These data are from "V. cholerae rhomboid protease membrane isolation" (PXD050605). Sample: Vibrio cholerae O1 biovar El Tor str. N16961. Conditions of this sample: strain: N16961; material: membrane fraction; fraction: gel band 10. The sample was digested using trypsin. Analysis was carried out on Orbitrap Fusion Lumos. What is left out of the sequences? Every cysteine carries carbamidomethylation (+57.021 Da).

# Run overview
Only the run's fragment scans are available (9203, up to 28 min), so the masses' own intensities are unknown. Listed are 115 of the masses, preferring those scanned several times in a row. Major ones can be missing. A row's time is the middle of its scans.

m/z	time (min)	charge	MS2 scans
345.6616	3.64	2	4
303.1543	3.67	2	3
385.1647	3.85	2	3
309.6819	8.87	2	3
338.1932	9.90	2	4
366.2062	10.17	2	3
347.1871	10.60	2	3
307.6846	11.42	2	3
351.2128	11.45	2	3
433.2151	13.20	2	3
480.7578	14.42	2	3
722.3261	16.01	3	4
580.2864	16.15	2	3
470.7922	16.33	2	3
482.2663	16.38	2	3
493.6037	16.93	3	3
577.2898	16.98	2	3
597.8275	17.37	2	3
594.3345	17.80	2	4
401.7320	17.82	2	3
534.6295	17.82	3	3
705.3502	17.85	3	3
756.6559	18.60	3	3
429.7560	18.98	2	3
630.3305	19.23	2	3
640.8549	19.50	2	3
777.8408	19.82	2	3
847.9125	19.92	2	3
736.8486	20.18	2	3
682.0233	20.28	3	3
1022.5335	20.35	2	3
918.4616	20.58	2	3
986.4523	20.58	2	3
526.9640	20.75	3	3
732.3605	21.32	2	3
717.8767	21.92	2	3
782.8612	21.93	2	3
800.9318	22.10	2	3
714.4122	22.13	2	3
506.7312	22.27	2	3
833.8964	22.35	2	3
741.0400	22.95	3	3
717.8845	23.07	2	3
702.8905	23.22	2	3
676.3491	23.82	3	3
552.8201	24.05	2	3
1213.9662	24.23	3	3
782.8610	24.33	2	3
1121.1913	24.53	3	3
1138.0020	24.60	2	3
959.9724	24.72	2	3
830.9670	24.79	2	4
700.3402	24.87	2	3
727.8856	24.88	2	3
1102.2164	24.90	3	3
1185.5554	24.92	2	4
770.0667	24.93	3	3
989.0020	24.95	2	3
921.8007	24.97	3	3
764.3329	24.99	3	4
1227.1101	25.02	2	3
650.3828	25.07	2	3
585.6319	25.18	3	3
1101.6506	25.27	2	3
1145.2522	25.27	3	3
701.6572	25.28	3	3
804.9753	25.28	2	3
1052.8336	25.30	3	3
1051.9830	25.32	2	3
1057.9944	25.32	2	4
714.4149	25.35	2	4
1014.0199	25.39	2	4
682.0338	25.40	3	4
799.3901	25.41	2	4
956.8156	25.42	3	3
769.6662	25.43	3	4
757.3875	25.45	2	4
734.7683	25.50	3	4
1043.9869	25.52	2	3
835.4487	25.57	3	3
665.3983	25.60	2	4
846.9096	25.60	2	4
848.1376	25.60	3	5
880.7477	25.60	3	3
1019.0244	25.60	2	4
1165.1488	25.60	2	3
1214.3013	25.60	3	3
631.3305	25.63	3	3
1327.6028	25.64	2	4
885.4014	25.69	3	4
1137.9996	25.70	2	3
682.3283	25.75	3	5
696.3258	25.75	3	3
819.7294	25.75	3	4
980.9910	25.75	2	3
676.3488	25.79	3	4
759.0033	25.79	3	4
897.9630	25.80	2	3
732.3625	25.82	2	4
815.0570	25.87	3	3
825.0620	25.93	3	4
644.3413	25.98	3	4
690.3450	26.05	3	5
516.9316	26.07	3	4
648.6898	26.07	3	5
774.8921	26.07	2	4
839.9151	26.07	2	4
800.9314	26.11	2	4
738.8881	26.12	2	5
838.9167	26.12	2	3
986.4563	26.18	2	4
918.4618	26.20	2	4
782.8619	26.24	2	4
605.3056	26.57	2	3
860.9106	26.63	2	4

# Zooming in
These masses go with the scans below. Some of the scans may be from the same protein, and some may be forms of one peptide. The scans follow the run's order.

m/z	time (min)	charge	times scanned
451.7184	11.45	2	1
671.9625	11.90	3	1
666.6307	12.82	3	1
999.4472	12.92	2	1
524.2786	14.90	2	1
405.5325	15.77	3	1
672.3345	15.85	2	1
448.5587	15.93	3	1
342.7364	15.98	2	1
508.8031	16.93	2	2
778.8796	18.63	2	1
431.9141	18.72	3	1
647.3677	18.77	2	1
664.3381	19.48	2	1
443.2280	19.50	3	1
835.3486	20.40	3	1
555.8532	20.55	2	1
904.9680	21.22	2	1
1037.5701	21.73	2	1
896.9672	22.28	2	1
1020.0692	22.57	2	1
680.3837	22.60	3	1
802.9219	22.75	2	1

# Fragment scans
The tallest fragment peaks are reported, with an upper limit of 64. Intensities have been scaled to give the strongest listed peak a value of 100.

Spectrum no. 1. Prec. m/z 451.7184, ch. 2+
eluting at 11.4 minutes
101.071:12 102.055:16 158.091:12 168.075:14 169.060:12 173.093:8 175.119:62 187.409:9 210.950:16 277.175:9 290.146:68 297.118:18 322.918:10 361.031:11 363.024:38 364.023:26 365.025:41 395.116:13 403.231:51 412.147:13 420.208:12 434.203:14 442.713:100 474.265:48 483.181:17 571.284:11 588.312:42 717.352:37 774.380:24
Potential peptides:
#1 QGENAIDR - 99%
Peak annotations: 175.119 (y1); 290.146 (y2); 403.231 (y3); 474.265 (y4); 588.312 (y5); 717.352 (y6); 774.380 (y7); 571.284 (y5-NH3); 168.075 (b2-H2O); 169.060 (b2-NH3); 297.118 (b3-H2O); 412.147 (b4-NH3); 483.181 (b5-NH3); 101.071 (a1); 158.091 (a2); 442.713 (prec-H2O++); 102.055 (imm E)

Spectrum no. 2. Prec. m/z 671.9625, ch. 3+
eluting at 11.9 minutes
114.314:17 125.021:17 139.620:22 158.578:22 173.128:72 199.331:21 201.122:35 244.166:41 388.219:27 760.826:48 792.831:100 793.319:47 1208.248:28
Potential peptides:
#1 SLTQPM(ox)HSHQTSCDGSPK - 60%
Peak annotations: 244.166 (y2); 388.219 (y4); 792.831 (y14++); 201.122 (b2); 760.826 (y14-CH4SO++); 173.128 (a2)

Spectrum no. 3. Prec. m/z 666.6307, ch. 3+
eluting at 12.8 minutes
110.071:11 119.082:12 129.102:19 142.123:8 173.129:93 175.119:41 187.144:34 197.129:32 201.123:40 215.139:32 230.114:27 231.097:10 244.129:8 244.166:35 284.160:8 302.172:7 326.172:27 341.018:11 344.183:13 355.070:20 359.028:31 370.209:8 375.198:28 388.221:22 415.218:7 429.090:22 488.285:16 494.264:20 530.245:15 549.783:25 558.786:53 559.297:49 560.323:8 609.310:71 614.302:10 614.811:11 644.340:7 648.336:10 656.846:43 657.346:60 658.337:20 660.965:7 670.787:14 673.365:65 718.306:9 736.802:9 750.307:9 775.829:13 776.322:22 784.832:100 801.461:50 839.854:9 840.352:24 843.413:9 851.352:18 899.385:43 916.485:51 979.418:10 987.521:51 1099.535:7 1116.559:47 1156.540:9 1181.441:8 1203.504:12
Potential peptides:
#1 SLTQPMHSHQTSCDGSPK - 99%
Peak annotations: 244.166 (y2); 388.221 (y4); 750.307 (y7); 851.352 (y8); 979.418 (y9); 1203.504 (y11); 670.787 (y12++); 784.832 (y14++); 899.385 (y16++); 201.123 (b2); 302.172 (b3); 129.102 (y1-H2O); 370.209 (y4-H2O); 775.829 (y14-H2O++); 776.322 (y14-NH3++); 839.854 (y15-H2O++); 840.352 (y15-NH3++); 284.160 (b3-H2O); 173.129 (a2); 718.306 (int PMHSHQ); 110.071 (imm H)

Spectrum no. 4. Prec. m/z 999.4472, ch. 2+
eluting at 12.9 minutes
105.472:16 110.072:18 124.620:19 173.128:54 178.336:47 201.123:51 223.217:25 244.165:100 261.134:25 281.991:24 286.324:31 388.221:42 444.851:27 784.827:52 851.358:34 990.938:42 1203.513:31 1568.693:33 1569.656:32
Same neutral mass as scan 3, at another charge and at about the same time. Shared peaks include scan 3's b2, y2, y4, y8, y11 and y14++.
Potential peptides:
#1 SLTQPMHSHQTSCDGSPK - 90%
Peak annotations: 244.165 (y2); 388.221 (y4); 851.358 (y8); 1203.513 (y11); 784.827 (y14++); 201.123 (b2); 173.128 (a2); 990.938 (prec-NH3++); 110.072 (imm H)

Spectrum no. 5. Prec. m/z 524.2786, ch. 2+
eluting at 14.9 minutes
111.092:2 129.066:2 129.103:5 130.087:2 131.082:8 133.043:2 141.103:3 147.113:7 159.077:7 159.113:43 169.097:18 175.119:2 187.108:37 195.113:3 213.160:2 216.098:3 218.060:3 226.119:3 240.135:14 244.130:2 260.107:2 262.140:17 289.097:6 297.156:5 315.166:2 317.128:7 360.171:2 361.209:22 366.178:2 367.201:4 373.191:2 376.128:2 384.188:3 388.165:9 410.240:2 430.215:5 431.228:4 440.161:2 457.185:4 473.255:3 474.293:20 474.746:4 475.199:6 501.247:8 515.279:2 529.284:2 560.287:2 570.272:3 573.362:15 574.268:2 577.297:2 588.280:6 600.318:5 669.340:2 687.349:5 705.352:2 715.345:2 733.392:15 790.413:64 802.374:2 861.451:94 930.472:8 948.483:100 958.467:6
Potential peptides:
#1 VSAGCVIVDK - 99%
Peak annotations: 147.113 (y1); 262.140 (y2); 361.209 (y3); 474.293 (y4); 573.362 (y5); 733.392 (y6); 367.201 (y6++); 790.413 (y7); 861.451 (y8); 431.228 (y8++); 948.483 (y9); 474.746 (y9++); 187.108 (b2); 315.166 (b4); 475.199 (b5); 574.268 (b6); 687.349 (b7); 129.103 (y1-H2O); 130.087 (y1-NH3); 244.130 (y2-H2O); 930.472 (y9-H2O); 169.097 (b2-H2O); 240.135 (b3-H2O); 297.156 (b4-H2O); 457.185 (b5-H2O); 669.340 (b7-H2O); 159.113 (a2); 515.279 (prec-H2O++); 129.066 (int AG); 131.082 (int SA-CO); 159.077 (int SA); 213.160 (int VI); 216.098 (int SAG); 218.060 (int GC); 260.107 (int CV); 289.097 (int AGC); 317.128 (int GCV); 373.191 (int CVI); 376.128 (int SAGC); 388.165 (int AGCV); 430.215 (int GCVI); 133.043 (imm C(cam))

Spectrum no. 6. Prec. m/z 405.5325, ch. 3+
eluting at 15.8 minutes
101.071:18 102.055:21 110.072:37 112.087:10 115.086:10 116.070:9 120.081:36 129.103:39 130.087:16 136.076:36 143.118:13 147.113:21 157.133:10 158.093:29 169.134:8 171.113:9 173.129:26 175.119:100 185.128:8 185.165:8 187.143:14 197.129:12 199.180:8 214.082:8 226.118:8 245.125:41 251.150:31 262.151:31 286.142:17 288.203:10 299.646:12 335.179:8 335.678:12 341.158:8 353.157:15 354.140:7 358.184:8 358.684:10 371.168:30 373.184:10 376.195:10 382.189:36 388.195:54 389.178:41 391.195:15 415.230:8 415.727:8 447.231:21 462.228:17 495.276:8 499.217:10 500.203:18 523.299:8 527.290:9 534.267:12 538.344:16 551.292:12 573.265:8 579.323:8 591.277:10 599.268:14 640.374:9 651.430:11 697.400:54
Potential peptides:
#1 LHMIEEAESR - 99%
Peak annotations: 175.119 (y1); 262.151 (y2); 391.195 (y3); 462.228 (y4); 591.277 (y5); 251.150 (b2); 382.189 (b3); 495.276 (b4); 158.093 (y1-NH3); 245.125 (y2-NH3); 373.184 (y3-H2O); 573.265 (y5-H2O); 102.055 (imm E); 110.072 (imm H); 112.087 (imm R-NH3)

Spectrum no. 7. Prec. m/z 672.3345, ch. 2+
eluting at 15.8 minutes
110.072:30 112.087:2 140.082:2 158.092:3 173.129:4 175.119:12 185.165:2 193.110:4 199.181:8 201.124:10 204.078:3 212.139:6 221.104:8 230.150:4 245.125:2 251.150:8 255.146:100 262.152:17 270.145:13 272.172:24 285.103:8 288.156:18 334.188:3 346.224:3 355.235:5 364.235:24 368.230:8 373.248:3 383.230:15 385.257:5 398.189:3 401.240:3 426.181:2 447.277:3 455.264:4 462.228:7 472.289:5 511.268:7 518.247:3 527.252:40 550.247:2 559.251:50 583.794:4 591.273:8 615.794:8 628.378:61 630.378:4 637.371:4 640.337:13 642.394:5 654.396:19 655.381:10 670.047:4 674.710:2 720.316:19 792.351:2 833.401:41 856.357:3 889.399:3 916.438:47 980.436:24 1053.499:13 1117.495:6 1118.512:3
Compared with scan 6, the neutral mass is about 129.08 Da heavier. The peaks in common include that scan's y1, y2, y4 and y5. Shifted by that mass: that scan's b3 to 511.268 (b4 here).
Potential peptides:
#1 ILHM(ox)IEEAESR - 99%
Peak annotations: 175.119 (y1); 262.152 (y2); 462.228 (y4); 591.273 (y5); 720.316 (y6); 833.401 (y7); 980.436 (y8); 1117.495 (y9); 559.251 (y9++); 615.794 (y10++); 364.235 (b3); 511.268 (b4); 158.092 (y1-NH3); 245.125 (y2-NH3); 916.438 (y8-CH4SO); 1053.499 (y9-CH4SO); 527.252 (y9-CH4SO++); 550.247 (y9-H2O++); 583.794 (y10-CH4SO++); 346.224 (b3-H2O); 199.181 (a2); 640.337 (prec-CH4SO++); 398.189 (int LHM(ox)); 110.072 (imm H); 112.087 (imm R-NH3)

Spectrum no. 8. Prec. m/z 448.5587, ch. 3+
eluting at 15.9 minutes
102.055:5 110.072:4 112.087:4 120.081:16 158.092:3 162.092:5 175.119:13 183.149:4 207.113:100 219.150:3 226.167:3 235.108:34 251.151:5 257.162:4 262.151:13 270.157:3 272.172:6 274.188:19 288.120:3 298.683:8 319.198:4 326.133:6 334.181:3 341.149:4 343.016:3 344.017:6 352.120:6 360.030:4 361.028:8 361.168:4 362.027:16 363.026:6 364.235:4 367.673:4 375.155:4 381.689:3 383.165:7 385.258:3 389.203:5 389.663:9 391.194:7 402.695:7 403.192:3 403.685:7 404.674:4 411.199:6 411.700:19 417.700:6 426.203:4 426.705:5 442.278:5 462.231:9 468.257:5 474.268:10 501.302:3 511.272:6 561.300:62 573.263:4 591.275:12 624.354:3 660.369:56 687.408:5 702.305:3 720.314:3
The same neutral mass as scan 7, at another charge and at about the same time. Recurring here: scan 7's b3, b4, y1, y2, y4, y5 and y6.
Potential peptides:
#1 ILHM(ox)IEEAESR - 90%
Peak annotations: 175.119 (y1); 262.151 (y2); 391.194 (y3); 462.231 (y4); 591.275 (y5); 720.314 (y6); 364.235 (b3); 511.272 (b4); 624.354 (b5); 158.092 (y1-NH3); 573.263 (y5-H2O); 702.305 (y6-H2O); 102.055 (imm E); 110.072 (imm H); 112.087 (imm R-NH3)

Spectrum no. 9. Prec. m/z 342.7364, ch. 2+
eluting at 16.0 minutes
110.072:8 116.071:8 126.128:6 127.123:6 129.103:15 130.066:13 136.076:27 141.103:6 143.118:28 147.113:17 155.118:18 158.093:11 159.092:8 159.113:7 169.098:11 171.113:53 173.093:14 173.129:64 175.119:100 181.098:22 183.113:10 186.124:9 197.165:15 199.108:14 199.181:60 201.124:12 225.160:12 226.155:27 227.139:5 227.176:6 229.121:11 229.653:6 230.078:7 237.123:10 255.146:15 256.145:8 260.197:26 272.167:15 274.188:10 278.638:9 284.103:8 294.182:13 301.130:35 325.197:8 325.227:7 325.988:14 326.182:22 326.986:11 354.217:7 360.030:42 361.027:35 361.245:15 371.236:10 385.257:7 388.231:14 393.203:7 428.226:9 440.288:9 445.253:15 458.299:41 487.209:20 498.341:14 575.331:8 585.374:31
Potential peptides: unassigned

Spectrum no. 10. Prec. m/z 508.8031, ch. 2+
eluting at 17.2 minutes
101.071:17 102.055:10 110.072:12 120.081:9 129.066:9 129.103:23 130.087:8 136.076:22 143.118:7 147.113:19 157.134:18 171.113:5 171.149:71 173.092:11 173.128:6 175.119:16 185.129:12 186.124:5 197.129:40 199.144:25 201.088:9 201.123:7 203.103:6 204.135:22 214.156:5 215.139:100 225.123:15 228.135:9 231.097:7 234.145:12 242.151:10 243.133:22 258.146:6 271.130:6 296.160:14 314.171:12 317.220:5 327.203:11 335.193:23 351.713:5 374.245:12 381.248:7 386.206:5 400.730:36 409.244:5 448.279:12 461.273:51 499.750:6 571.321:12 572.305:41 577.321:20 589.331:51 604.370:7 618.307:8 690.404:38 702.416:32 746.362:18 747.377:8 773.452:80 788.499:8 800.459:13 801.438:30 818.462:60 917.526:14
Potential peptides:
#1 VVQIEITSK - 99%
Peak annotations: 147.113 (y1); 234.145 (y2); 335.193 (y3); 448.279 (y4); 577.321 (y5); 690.404 (y6); 818.462 (y7); 917.526 (y8); 199.144 (b2); 327.203 (b3); 129.103 (y1-H2O); 130.087 (y1-NH3); 800.459 (y7-H2O); 801.438 (y7-NH3); 400.730 (y7-H2O++); 171.149 (a2); 101.071 (imm Q); 102.055 (imm E)

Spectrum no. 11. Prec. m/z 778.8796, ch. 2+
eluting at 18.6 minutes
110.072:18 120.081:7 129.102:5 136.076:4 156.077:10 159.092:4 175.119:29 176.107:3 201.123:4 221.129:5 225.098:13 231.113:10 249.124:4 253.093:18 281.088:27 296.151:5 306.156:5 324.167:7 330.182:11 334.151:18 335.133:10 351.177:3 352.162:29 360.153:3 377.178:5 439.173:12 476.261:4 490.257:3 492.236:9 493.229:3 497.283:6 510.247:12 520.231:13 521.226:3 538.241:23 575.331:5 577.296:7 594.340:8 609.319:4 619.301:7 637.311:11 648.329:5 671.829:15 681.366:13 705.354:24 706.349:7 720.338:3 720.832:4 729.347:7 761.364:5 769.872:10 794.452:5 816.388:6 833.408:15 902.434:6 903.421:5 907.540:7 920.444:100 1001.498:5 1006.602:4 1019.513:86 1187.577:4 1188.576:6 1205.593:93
Potential peptides: not identified

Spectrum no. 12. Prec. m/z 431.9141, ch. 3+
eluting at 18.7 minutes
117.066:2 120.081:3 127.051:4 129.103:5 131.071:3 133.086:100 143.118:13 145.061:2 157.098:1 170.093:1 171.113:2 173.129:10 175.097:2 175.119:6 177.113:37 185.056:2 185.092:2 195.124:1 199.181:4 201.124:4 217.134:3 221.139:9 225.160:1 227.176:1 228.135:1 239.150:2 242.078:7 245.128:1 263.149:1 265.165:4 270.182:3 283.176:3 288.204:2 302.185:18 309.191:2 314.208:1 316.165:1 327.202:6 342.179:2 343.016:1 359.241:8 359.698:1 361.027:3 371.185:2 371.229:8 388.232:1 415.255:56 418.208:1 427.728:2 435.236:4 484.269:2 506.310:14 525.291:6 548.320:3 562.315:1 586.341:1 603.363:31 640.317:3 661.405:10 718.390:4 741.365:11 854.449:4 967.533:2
Potential peptides:
#1 GLGVLITDHNVR - 90%
Peak annotations: 175.119 (y1); 388.232 (y3); 525.291 (y4); 263.149 (y4++); 640.317 (y5); 741.365 (y6); 371.185 (y6++); 854.449 (y7); 427.728 (y7++); 967.533 (y8); 484.269 (y8++); 562.315 (y10++); 171.113 (b2); 228.135 (b3); 327.202 (b4); 309.191 (b4-H2O); 143.118 (a2)
Probable second peptide in the scan: GSDPFALR, 2+, precursor 431.72. Ions: 145.061 (b2); 288.204 (y2); 359.241 (y3); 506.310 (y4); 603.363 (y5); 718.390 (y6)

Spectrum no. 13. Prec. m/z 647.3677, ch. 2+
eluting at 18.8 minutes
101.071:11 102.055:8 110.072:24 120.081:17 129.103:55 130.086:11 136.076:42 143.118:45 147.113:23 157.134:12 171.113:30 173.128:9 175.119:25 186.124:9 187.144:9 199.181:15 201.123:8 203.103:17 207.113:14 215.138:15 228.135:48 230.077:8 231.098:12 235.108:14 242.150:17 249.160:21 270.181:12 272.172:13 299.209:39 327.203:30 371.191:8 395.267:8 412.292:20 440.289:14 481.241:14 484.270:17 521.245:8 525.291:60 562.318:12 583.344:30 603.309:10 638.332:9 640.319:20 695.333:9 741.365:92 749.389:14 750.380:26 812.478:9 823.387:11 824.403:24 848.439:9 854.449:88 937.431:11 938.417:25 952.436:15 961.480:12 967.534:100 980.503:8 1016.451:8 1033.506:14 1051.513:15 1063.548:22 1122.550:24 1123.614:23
The same neutral mass as scan 12, in a different charge state and at about the same time. The peaks in common include that scan's y1, y4, y5, y6, y7, y8, y8++ and y10++.
Potential peptides:
#1 GLGVLITDHNVR - 99%
Peak annotations: 175.119 (y1); 525.291 (y4); 640.319 (y5); 741.365 (y6); 854.449 (y7); 967.534 (y8); 484.270 (y8++); 1123.614 (y10); 562.318 (y10++); 171.113 (b2); 228.135 (b3); 327.203 (b4); 440.289 (b5); 143.118 (a2); 299.209 (a4); 412.292 (a5); 187.144 (int IT-CO); 215.138 (int IT); 270.181 (int LGV); 110.072 (imm H)

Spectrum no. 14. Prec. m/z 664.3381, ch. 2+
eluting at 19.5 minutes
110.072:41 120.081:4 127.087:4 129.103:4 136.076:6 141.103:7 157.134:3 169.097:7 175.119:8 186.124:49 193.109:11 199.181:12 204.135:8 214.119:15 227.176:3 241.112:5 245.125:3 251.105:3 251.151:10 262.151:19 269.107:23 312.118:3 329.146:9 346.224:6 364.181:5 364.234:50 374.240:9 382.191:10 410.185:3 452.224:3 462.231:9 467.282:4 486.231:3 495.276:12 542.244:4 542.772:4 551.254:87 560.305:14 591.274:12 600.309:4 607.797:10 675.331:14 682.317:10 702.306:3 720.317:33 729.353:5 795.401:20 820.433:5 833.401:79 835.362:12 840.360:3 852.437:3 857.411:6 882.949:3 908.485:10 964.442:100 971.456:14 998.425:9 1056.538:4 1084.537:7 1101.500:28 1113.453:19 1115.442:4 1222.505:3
Relative to scan 8, this peptide measures about 15.99 Da lighter. Recurring here: that scan's b3, y1, y2, y4, y5 and y6. Moved by the same mass: scan 8's b4 to 495.276.
Potential peptides:
#1 ILHMIEEAESR - 99%
Peak annotations: 175.119 (y1); 262.151 (y2); 462.231 (y4); 591.274 (y5); 720.317 (y6); 833.401 (y7); 964.442 (y8); 1101.500 (y9); 551.254 (y9++); 607.797 (y10++); 227.176 (b2); 364.234 (b3); 495.276 (b4); 245.125 (y2-NH3); 702.306 (y6-H2O); 542.244 (y9-H2O++); 346.224 (b3-H2O); 199.181 (a2); 467.282 (a4); 241.112 (int HM-CO); 251.151 (int LH); 269.107 (int HM); 382.191 (int LHM); 110.072 (imm H)

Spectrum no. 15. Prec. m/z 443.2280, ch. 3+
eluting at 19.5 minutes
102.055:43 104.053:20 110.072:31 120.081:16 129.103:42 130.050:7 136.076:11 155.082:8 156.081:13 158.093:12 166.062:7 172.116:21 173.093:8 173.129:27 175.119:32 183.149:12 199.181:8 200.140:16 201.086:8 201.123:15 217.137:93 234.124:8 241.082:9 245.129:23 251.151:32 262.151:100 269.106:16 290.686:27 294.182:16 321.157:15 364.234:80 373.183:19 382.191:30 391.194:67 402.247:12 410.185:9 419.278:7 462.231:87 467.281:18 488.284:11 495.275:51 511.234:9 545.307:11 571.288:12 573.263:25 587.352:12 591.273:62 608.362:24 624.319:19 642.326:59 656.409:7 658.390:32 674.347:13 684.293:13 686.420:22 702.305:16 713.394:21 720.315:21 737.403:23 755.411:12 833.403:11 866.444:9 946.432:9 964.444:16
Same neutral mass as scan 14, in a different charge state and at about the same time. The peaks in common include scan 14's b4, y1, y2, y4, y5, y6, y7 and y8.
Potential peptides:
#1 ILHMIEEAESR - 95%
Peak annotations: 175.119 (y1); 262.151 (y2); 391.194 (y3); 462.231 (y4); 591.273 (y5); 720.315 (y6); 833.403 (y7); 964.444 (y8); 364.234 (b3); 495.275 (b4); 608.362 (b5); 737.403 (b6); 866.444 (b7); 158.093 (y1-NH3); 373.183 (y3-H2O); 573.263 (y5-H2O); 702.305 (y6-H2O); 946.432 (y8-H2O); 199.181 (a2); 467.281 (a4); 173.093 (int EA-CO); 201.086 (int EA); 251.151 (int LH); 269.106 (int HM); 382.191 (int LHM); 511.234 (int HMIE); 102.055 (imm E); 104.053 (imm M); 110.072 (imm H)

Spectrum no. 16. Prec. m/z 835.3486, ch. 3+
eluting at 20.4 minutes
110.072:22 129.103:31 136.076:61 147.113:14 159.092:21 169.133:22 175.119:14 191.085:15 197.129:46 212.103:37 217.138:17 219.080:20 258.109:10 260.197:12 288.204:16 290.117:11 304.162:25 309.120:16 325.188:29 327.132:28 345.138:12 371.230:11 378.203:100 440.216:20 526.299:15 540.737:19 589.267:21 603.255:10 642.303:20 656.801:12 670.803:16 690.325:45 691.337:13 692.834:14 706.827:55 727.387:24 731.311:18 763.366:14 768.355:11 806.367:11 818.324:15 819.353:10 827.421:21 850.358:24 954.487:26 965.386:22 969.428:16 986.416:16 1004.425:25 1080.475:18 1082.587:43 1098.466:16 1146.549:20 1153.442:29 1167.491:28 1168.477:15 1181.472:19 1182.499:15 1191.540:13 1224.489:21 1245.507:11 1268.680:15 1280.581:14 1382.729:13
Potential peptides:
#1 SSHYQQSWYIAGMDCPSCAQK - 99%
Peak annotations: 147.113 (y1); 690.325 (y6); 850.358 (y7); 965.386 (y8); 1153.442 (y10); 1224.489 (y11); 603.255 (b5); 731.311 (b6); 1004.425 (b8); 1167.491 (b9); 1280.581 (b10); 129.103 (y1-H2O); 986.416 (b8-H2O); 110.072 (imm H); 136.076 (imm Y); 159.092 (imm W)

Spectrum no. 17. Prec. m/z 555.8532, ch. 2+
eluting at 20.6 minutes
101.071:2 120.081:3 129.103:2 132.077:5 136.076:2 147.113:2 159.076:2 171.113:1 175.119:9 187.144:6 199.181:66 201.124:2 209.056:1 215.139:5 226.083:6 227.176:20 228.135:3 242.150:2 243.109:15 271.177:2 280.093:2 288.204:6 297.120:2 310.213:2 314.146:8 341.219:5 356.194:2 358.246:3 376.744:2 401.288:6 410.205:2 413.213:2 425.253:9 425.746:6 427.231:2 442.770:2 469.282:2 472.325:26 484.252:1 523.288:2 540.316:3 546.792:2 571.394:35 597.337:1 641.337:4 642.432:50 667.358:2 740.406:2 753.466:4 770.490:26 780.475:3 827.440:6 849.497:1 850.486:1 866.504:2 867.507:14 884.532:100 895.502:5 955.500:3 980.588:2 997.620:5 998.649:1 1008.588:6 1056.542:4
Potential peptides:
#1 LINQAVAIIR - 99%
Peak annotations: 175.119 (y1); 288.204 (y2); 401.288 (y3); 472.325 (y4); 571.394 (y5); 642.432 (y6); 770.490 (y7); 884.532 (y8); 442.770 (y8++); 997.620 (y9); 227.176 (b2); 341.219 (b3); 469.282 (b4); 540.316 (b5); 271.177 (y2-NH3); 753.466 (y7-NH3); 867.507 (y8-NH3); 980.588 (y9-NH3); 523.288 (b5-NH3); 199.181 (a2); 171.113 (int AV); 228.135 (int IN); 242.150 (int AVA); 243.109 (int NQ); 314.146 (int NQA); 356.194 (int INQ); 413.213 (int NQAV); 427.231 (int INQA); 101.071 (imm Q)
Probable second peptide in the scan: LITIVATQSVSELHR, 3+, precursor 556.32. Ions: 641.337 (y5); 740.406 (y6); 827.440 (y7); 955.500 (y8); 1056.542 (y9)

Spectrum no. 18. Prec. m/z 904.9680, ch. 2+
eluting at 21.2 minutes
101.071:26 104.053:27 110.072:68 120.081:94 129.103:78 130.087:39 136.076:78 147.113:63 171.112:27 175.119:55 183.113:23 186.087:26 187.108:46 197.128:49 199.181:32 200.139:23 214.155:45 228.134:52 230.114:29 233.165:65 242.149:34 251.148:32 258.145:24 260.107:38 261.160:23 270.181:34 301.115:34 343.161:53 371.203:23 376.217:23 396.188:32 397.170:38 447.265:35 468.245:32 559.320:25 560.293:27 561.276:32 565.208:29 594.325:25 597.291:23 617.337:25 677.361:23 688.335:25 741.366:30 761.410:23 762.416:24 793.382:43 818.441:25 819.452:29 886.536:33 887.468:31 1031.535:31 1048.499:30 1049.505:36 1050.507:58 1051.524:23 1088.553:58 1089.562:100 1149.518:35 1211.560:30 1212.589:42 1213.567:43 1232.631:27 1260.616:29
Potential peptides:
#1 QLGDVTQVQVM(ox)FATQK - 90%
Peak annotations: 147.113 (y1); 376.217 (y3); 447.265 (y4); 594.325 (y5); 741.366 (y6); 242.149 (b2); 129.103 (y1-H2O); 130.087 (y1-NH3); 258.145 (y2-NH3); 677.361 (y6-CH4SO); 396.188 (b4-H2O); 397.170 (b4-NH3); 597.291 (b6-NH3); 1051.524 (b10-NH3); 101.071 (a1); 214.155 (a2); 104.053 (imm M); 120.081 (imm F)

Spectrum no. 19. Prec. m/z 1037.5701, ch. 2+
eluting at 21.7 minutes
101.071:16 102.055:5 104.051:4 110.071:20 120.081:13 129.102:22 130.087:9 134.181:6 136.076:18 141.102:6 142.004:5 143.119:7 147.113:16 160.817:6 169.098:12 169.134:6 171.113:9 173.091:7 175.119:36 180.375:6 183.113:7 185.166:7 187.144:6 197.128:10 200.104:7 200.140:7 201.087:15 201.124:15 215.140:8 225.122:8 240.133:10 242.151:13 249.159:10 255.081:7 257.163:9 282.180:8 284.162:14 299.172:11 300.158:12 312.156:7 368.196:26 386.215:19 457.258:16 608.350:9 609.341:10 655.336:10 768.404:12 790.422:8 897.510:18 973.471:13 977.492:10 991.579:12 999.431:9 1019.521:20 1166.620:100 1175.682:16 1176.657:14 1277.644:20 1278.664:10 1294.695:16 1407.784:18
Potential peptides:
#1 VTVPAAQLQPGDVIEVAPGGR - 90%
Peak annotations: 175.119 (y1); 386.215 (y4); 457.258 (y5); 897.510 (y9); 1166.620 (y12); 1294.695 (y13); 1407.784 (y14); 768.404 (y15++); 201.124 (b2); 1277.644 (y13-NH3); 183.113 (b2-H2O); 282.180 (b3-H2O); 240.133 (int PAA); 300.158 (int EVA); 368.196 (int PAAQ); 609.341 (int PAAQLQ); 101.071 (imm Q); 102.055 (imm E)

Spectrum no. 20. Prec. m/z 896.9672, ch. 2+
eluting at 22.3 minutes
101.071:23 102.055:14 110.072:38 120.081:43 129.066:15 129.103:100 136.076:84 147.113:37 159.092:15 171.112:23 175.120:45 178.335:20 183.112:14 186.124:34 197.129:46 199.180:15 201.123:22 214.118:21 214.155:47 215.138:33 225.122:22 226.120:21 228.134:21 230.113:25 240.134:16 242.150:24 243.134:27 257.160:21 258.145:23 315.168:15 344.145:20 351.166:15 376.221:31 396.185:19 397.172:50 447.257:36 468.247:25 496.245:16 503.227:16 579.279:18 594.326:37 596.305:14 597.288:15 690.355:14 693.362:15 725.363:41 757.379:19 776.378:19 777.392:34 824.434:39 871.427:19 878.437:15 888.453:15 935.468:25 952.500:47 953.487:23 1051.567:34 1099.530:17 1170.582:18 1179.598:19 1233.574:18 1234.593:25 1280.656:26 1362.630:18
Relative to scan 18, the neutral mass is about 16.00 Da lighter. Recurring here: scan 18's b2, y1, y3, y4 and y5. Moved by the same mass: that scan's y6 to 725.363.
Potential peptides:
#1 QLGDVTQVQVMFATQK - 99%
Peak annotations: 147.113 (y1); 376.221 (y3); 447.257 (y4); 594.326 (y5); 725.363 (y6); 824.434 (y7); 952.500 (y8); 1051.567 (y9); 1179.598 (y10); 1280.656 (y11); 242.150 (b2); 129.103 (y1-H2O); 257.160 (y2-H2O); 258.145 (y2-NH3); 935.468 (y8-NH3); 225.122 (b2-NH3); 396.185 (b4-H2O); 397.172 (b4-NH3); 496.245 (b5-NH3); 596.305 (b6-H2O); 597.288 (b6-NH3); 101.071 (a1); 214.155 (a2); 888.453 (prec-NH3++); 120.081 (imm F)

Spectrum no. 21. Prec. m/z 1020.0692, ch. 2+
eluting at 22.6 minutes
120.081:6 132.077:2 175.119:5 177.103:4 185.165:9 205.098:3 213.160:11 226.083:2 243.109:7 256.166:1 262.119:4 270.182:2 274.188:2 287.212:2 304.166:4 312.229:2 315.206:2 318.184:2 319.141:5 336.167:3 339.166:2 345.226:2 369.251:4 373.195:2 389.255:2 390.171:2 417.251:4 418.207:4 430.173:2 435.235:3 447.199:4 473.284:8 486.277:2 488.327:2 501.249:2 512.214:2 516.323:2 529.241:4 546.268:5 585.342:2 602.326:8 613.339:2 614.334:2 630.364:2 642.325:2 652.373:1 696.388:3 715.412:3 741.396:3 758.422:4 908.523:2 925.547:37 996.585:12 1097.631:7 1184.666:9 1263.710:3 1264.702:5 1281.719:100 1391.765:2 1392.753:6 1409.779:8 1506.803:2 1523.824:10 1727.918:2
Potential peptides:
#1 LVVGFNQPSTAPLIEQAVR - 99%
Peak annotations: 175.119 (y1); 274.188 (y2); 345.226 (y3); 473.284 (y4); 602.326 (y5); 715.412 (y6); 925.547 (y8); 996.585 (y9); 1097.631 (y10); 1184.666 (y11); 1281.719 (y12); 1409.779 (y13); 1523.824 (y14); 1727.918 (y16); 213.160 (b2); 312.229 (b3); 369.251 (b4); 516.323 (b5); 630.364 (b6); 758.422 (b7); 908.523 (y8-NH3); 1263.710 (y12-H2O); 1264.702 (y12-NH3); 1391.765 (y13-H2O); 1392.753 (y13-NH3); 696.388 (y13-H2O++); 1506.803 (y14-NH3); 613.339 (b6-NH3); 741.396 (b7-NH3); 185.165 (a2); 488.327 (a5); 177.103 (int GF-CO); 205.098 (int GF); 243.109 (int NQ); 256.166 (int VVG); 262.119 (int FN); 304.166 (int VGF); 319.141 (int GFN); 418.207 (int VGFN); 447.199 (int GFNQ); 120.081 (imm F)

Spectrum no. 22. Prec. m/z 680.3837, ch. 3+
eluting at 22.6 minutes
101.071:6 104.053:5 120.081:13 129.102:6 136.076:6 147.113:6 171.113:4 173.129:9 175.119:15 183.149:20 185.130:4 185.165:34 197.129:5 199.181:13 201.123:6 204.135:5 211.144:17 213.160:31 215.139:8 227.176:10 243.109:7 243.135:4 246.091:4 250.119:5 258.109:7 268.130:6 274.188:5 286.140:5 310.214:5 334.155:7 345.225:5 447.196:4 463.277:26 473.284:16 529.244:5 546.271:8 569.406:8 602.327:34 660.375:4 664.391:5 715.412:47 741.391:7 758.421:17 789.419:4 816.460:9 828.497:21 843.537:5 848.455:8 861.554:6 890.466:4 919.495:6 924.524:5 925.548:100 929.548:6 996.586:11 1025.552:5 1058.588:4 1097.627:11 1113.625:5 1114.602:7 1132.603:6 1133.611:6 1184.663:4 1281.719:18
The same neutral mass as scan 21, in a different charge state and at about the same time. Shared peaks include that scan's y4, y5, y6, y8, y9, y10, y11 and y12.
Potential peptides:
#1 LVVGFNQPSTAPLIEQAVR - 99%
Peak annotations: 175.119 (y1); 274.188 (y2); 345.225 (y3); 473.284 (y4); 602.327 (y5); 715.412 (y6); 828.497 (y7); 925.548 (y8); 463.277 (y8++); 996.586 (y9); 1097.627 (y10); 1184.663 (y11); 1281.719 (y12); 213.160 (b2); 758.421 (b7); 741.391 (b7-NH3); 1025.552 (b10-H2O); 185.165 (a2); 171.113 (int AV); 183.149 (int PL-CO); 199.181 (int LI-CO); 211.144 (int PL); 215.139 (int IE-CO); 227.176 (int LI); 243.109 (int NQ); 243.135 (int IE); 258.109 (int EQ); 268.130 (int PST-H2O); 286.140 (int PST); 447.196 (int GFNQ); 101.071 (imm Q); 120.081 (imm F)

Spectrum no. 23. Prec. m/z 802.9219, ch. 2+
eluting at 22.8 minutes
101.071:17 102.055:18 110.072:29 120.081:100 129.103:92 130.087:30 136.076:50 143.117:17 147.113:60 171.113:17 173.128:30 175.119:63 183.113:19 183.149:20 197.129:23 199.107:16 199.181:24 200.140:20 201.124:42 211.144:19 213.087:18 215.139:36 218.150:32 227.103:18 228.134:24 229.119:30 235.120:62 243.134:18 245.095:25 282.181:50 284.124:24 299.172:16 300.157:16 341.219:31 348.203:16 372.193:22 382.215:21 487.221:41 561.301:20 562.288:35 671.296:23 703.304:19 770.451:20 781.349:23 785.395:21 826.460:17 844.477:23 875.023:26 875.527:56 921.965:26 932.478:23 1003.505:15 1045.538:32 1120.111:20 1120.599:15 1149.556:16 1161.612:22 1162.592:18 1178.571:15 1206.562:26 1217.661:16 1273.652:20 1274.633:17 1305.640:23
Potential peptides:
#1 LSVEDNIM(ox)AVLQTR - 60%
Peak annotations: 175.119 (y1); 1305.640 (y11); 201.124 (b2); 770.451 (y7-CH4SO); 183.113 (b2-H2O); 282.181 (b3-H2O); 173.128 (a2); 101.071 (imm Q); 102.055 (imm E)

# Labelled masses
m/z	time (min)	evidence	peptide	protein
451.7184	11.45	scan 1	QGENAIDR	P-type Zn(2+) transporter (Q9KT72)
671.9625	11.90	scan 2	SLTQPM(ox)HSHQTSCDGSPK (uncertain)	P-type Zn(2+) transporter (Q9KT72), if the peptide is right
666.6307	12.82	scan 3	SLTQPMHSHQTSCDGSPK	P-type Zn(2+) transporter (Q9KT72)
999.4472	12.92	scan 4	SLTQPMHSHQTSCDGSPK	P-type Zn(2+) transporter (Q9KT72)
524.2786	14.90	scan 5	VSAGCVIVDK	P-type Zn(2+) transporter (Q9KT72)
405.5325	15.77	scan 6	LHMIEEAESR	P-type Zn(2+) transporter (Q9KT72)
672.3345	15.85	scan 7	ILHM(ox)IEEAESR	P-type Zn(2+) transporter (Q9KT72)
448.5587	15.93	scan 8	ILHM(ox)IEEAESR	P-type Zn(2+) transporter (Q9KT72)
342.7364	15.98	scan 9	unassigned	-
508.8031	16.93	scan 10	VVQIEITSK	P-type Zn(2+) transporter (Q9KT72)
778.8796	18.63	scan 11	unassigned	-
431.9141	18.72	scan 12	GLGVLITDHNVR	Lipopolysaccharide export system ATP-binding protein LptB (H9L4Q7)
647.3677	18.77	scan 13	GLGVLITDHNVR	Lipopolysaccharide export system ATP-binding protein LptB (H9L4Q7)
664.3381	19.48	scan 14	ILHMIEEAESR	P-type Zn(2+) transporter (Q9KT72)
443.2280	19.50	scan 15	ILHMIEEAESR	P-type Zn(2+) transporter (Q9KT72)
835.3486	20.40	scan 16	SSHYQQSWYIAGMDCPSCAQK	P-type Zn(2+) transporter (Q9KT72)
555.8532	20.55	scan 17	LINQAVAIIR	YrdC-like domain-containing protein (Q9KSS8)
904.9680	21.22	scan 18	QLGDVTQVQVM(ox)FATQK	P-type Zn(2+) transporter (Q9KT72)
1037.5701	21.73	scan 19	VTVPAAQLQPGDVIEVAPGGR	P-type Zn(2+) transporter (Q9KT72)
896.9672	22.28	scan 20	QLGDVTQVQVMFATQK	P-type Zn(2+) transporter (Q9KT72)
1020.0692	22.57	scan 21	LVVGFNQPSTAPLIEQAVR	P-type Zn(2+) transporter (Q9KT72)
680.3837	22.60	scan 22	LVVGFNQPSTAPLIEQAVR	P-type Zn(2+) transporter (Q9KT72)
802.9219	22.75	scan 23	LSVEDNIM(ox)AVLQTR (uncertain)	Lipopolysaccharide export system ATP-binding protein LptB (H9L4Q7), if the peptide is right

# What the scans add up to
- Scans 1, 3, 4, 5, 6, 7, 8, 10, 14, 15, 16, 18, 19, 20, 21 and 22: 10 peptides of P-type Zn(2+) transporter (VC_1033, Q9KT72). These scans cover residues 12-29, 70-90, 97-131, 277-297 and 330-367 of its 768 residues. Scan 2 may belong here too.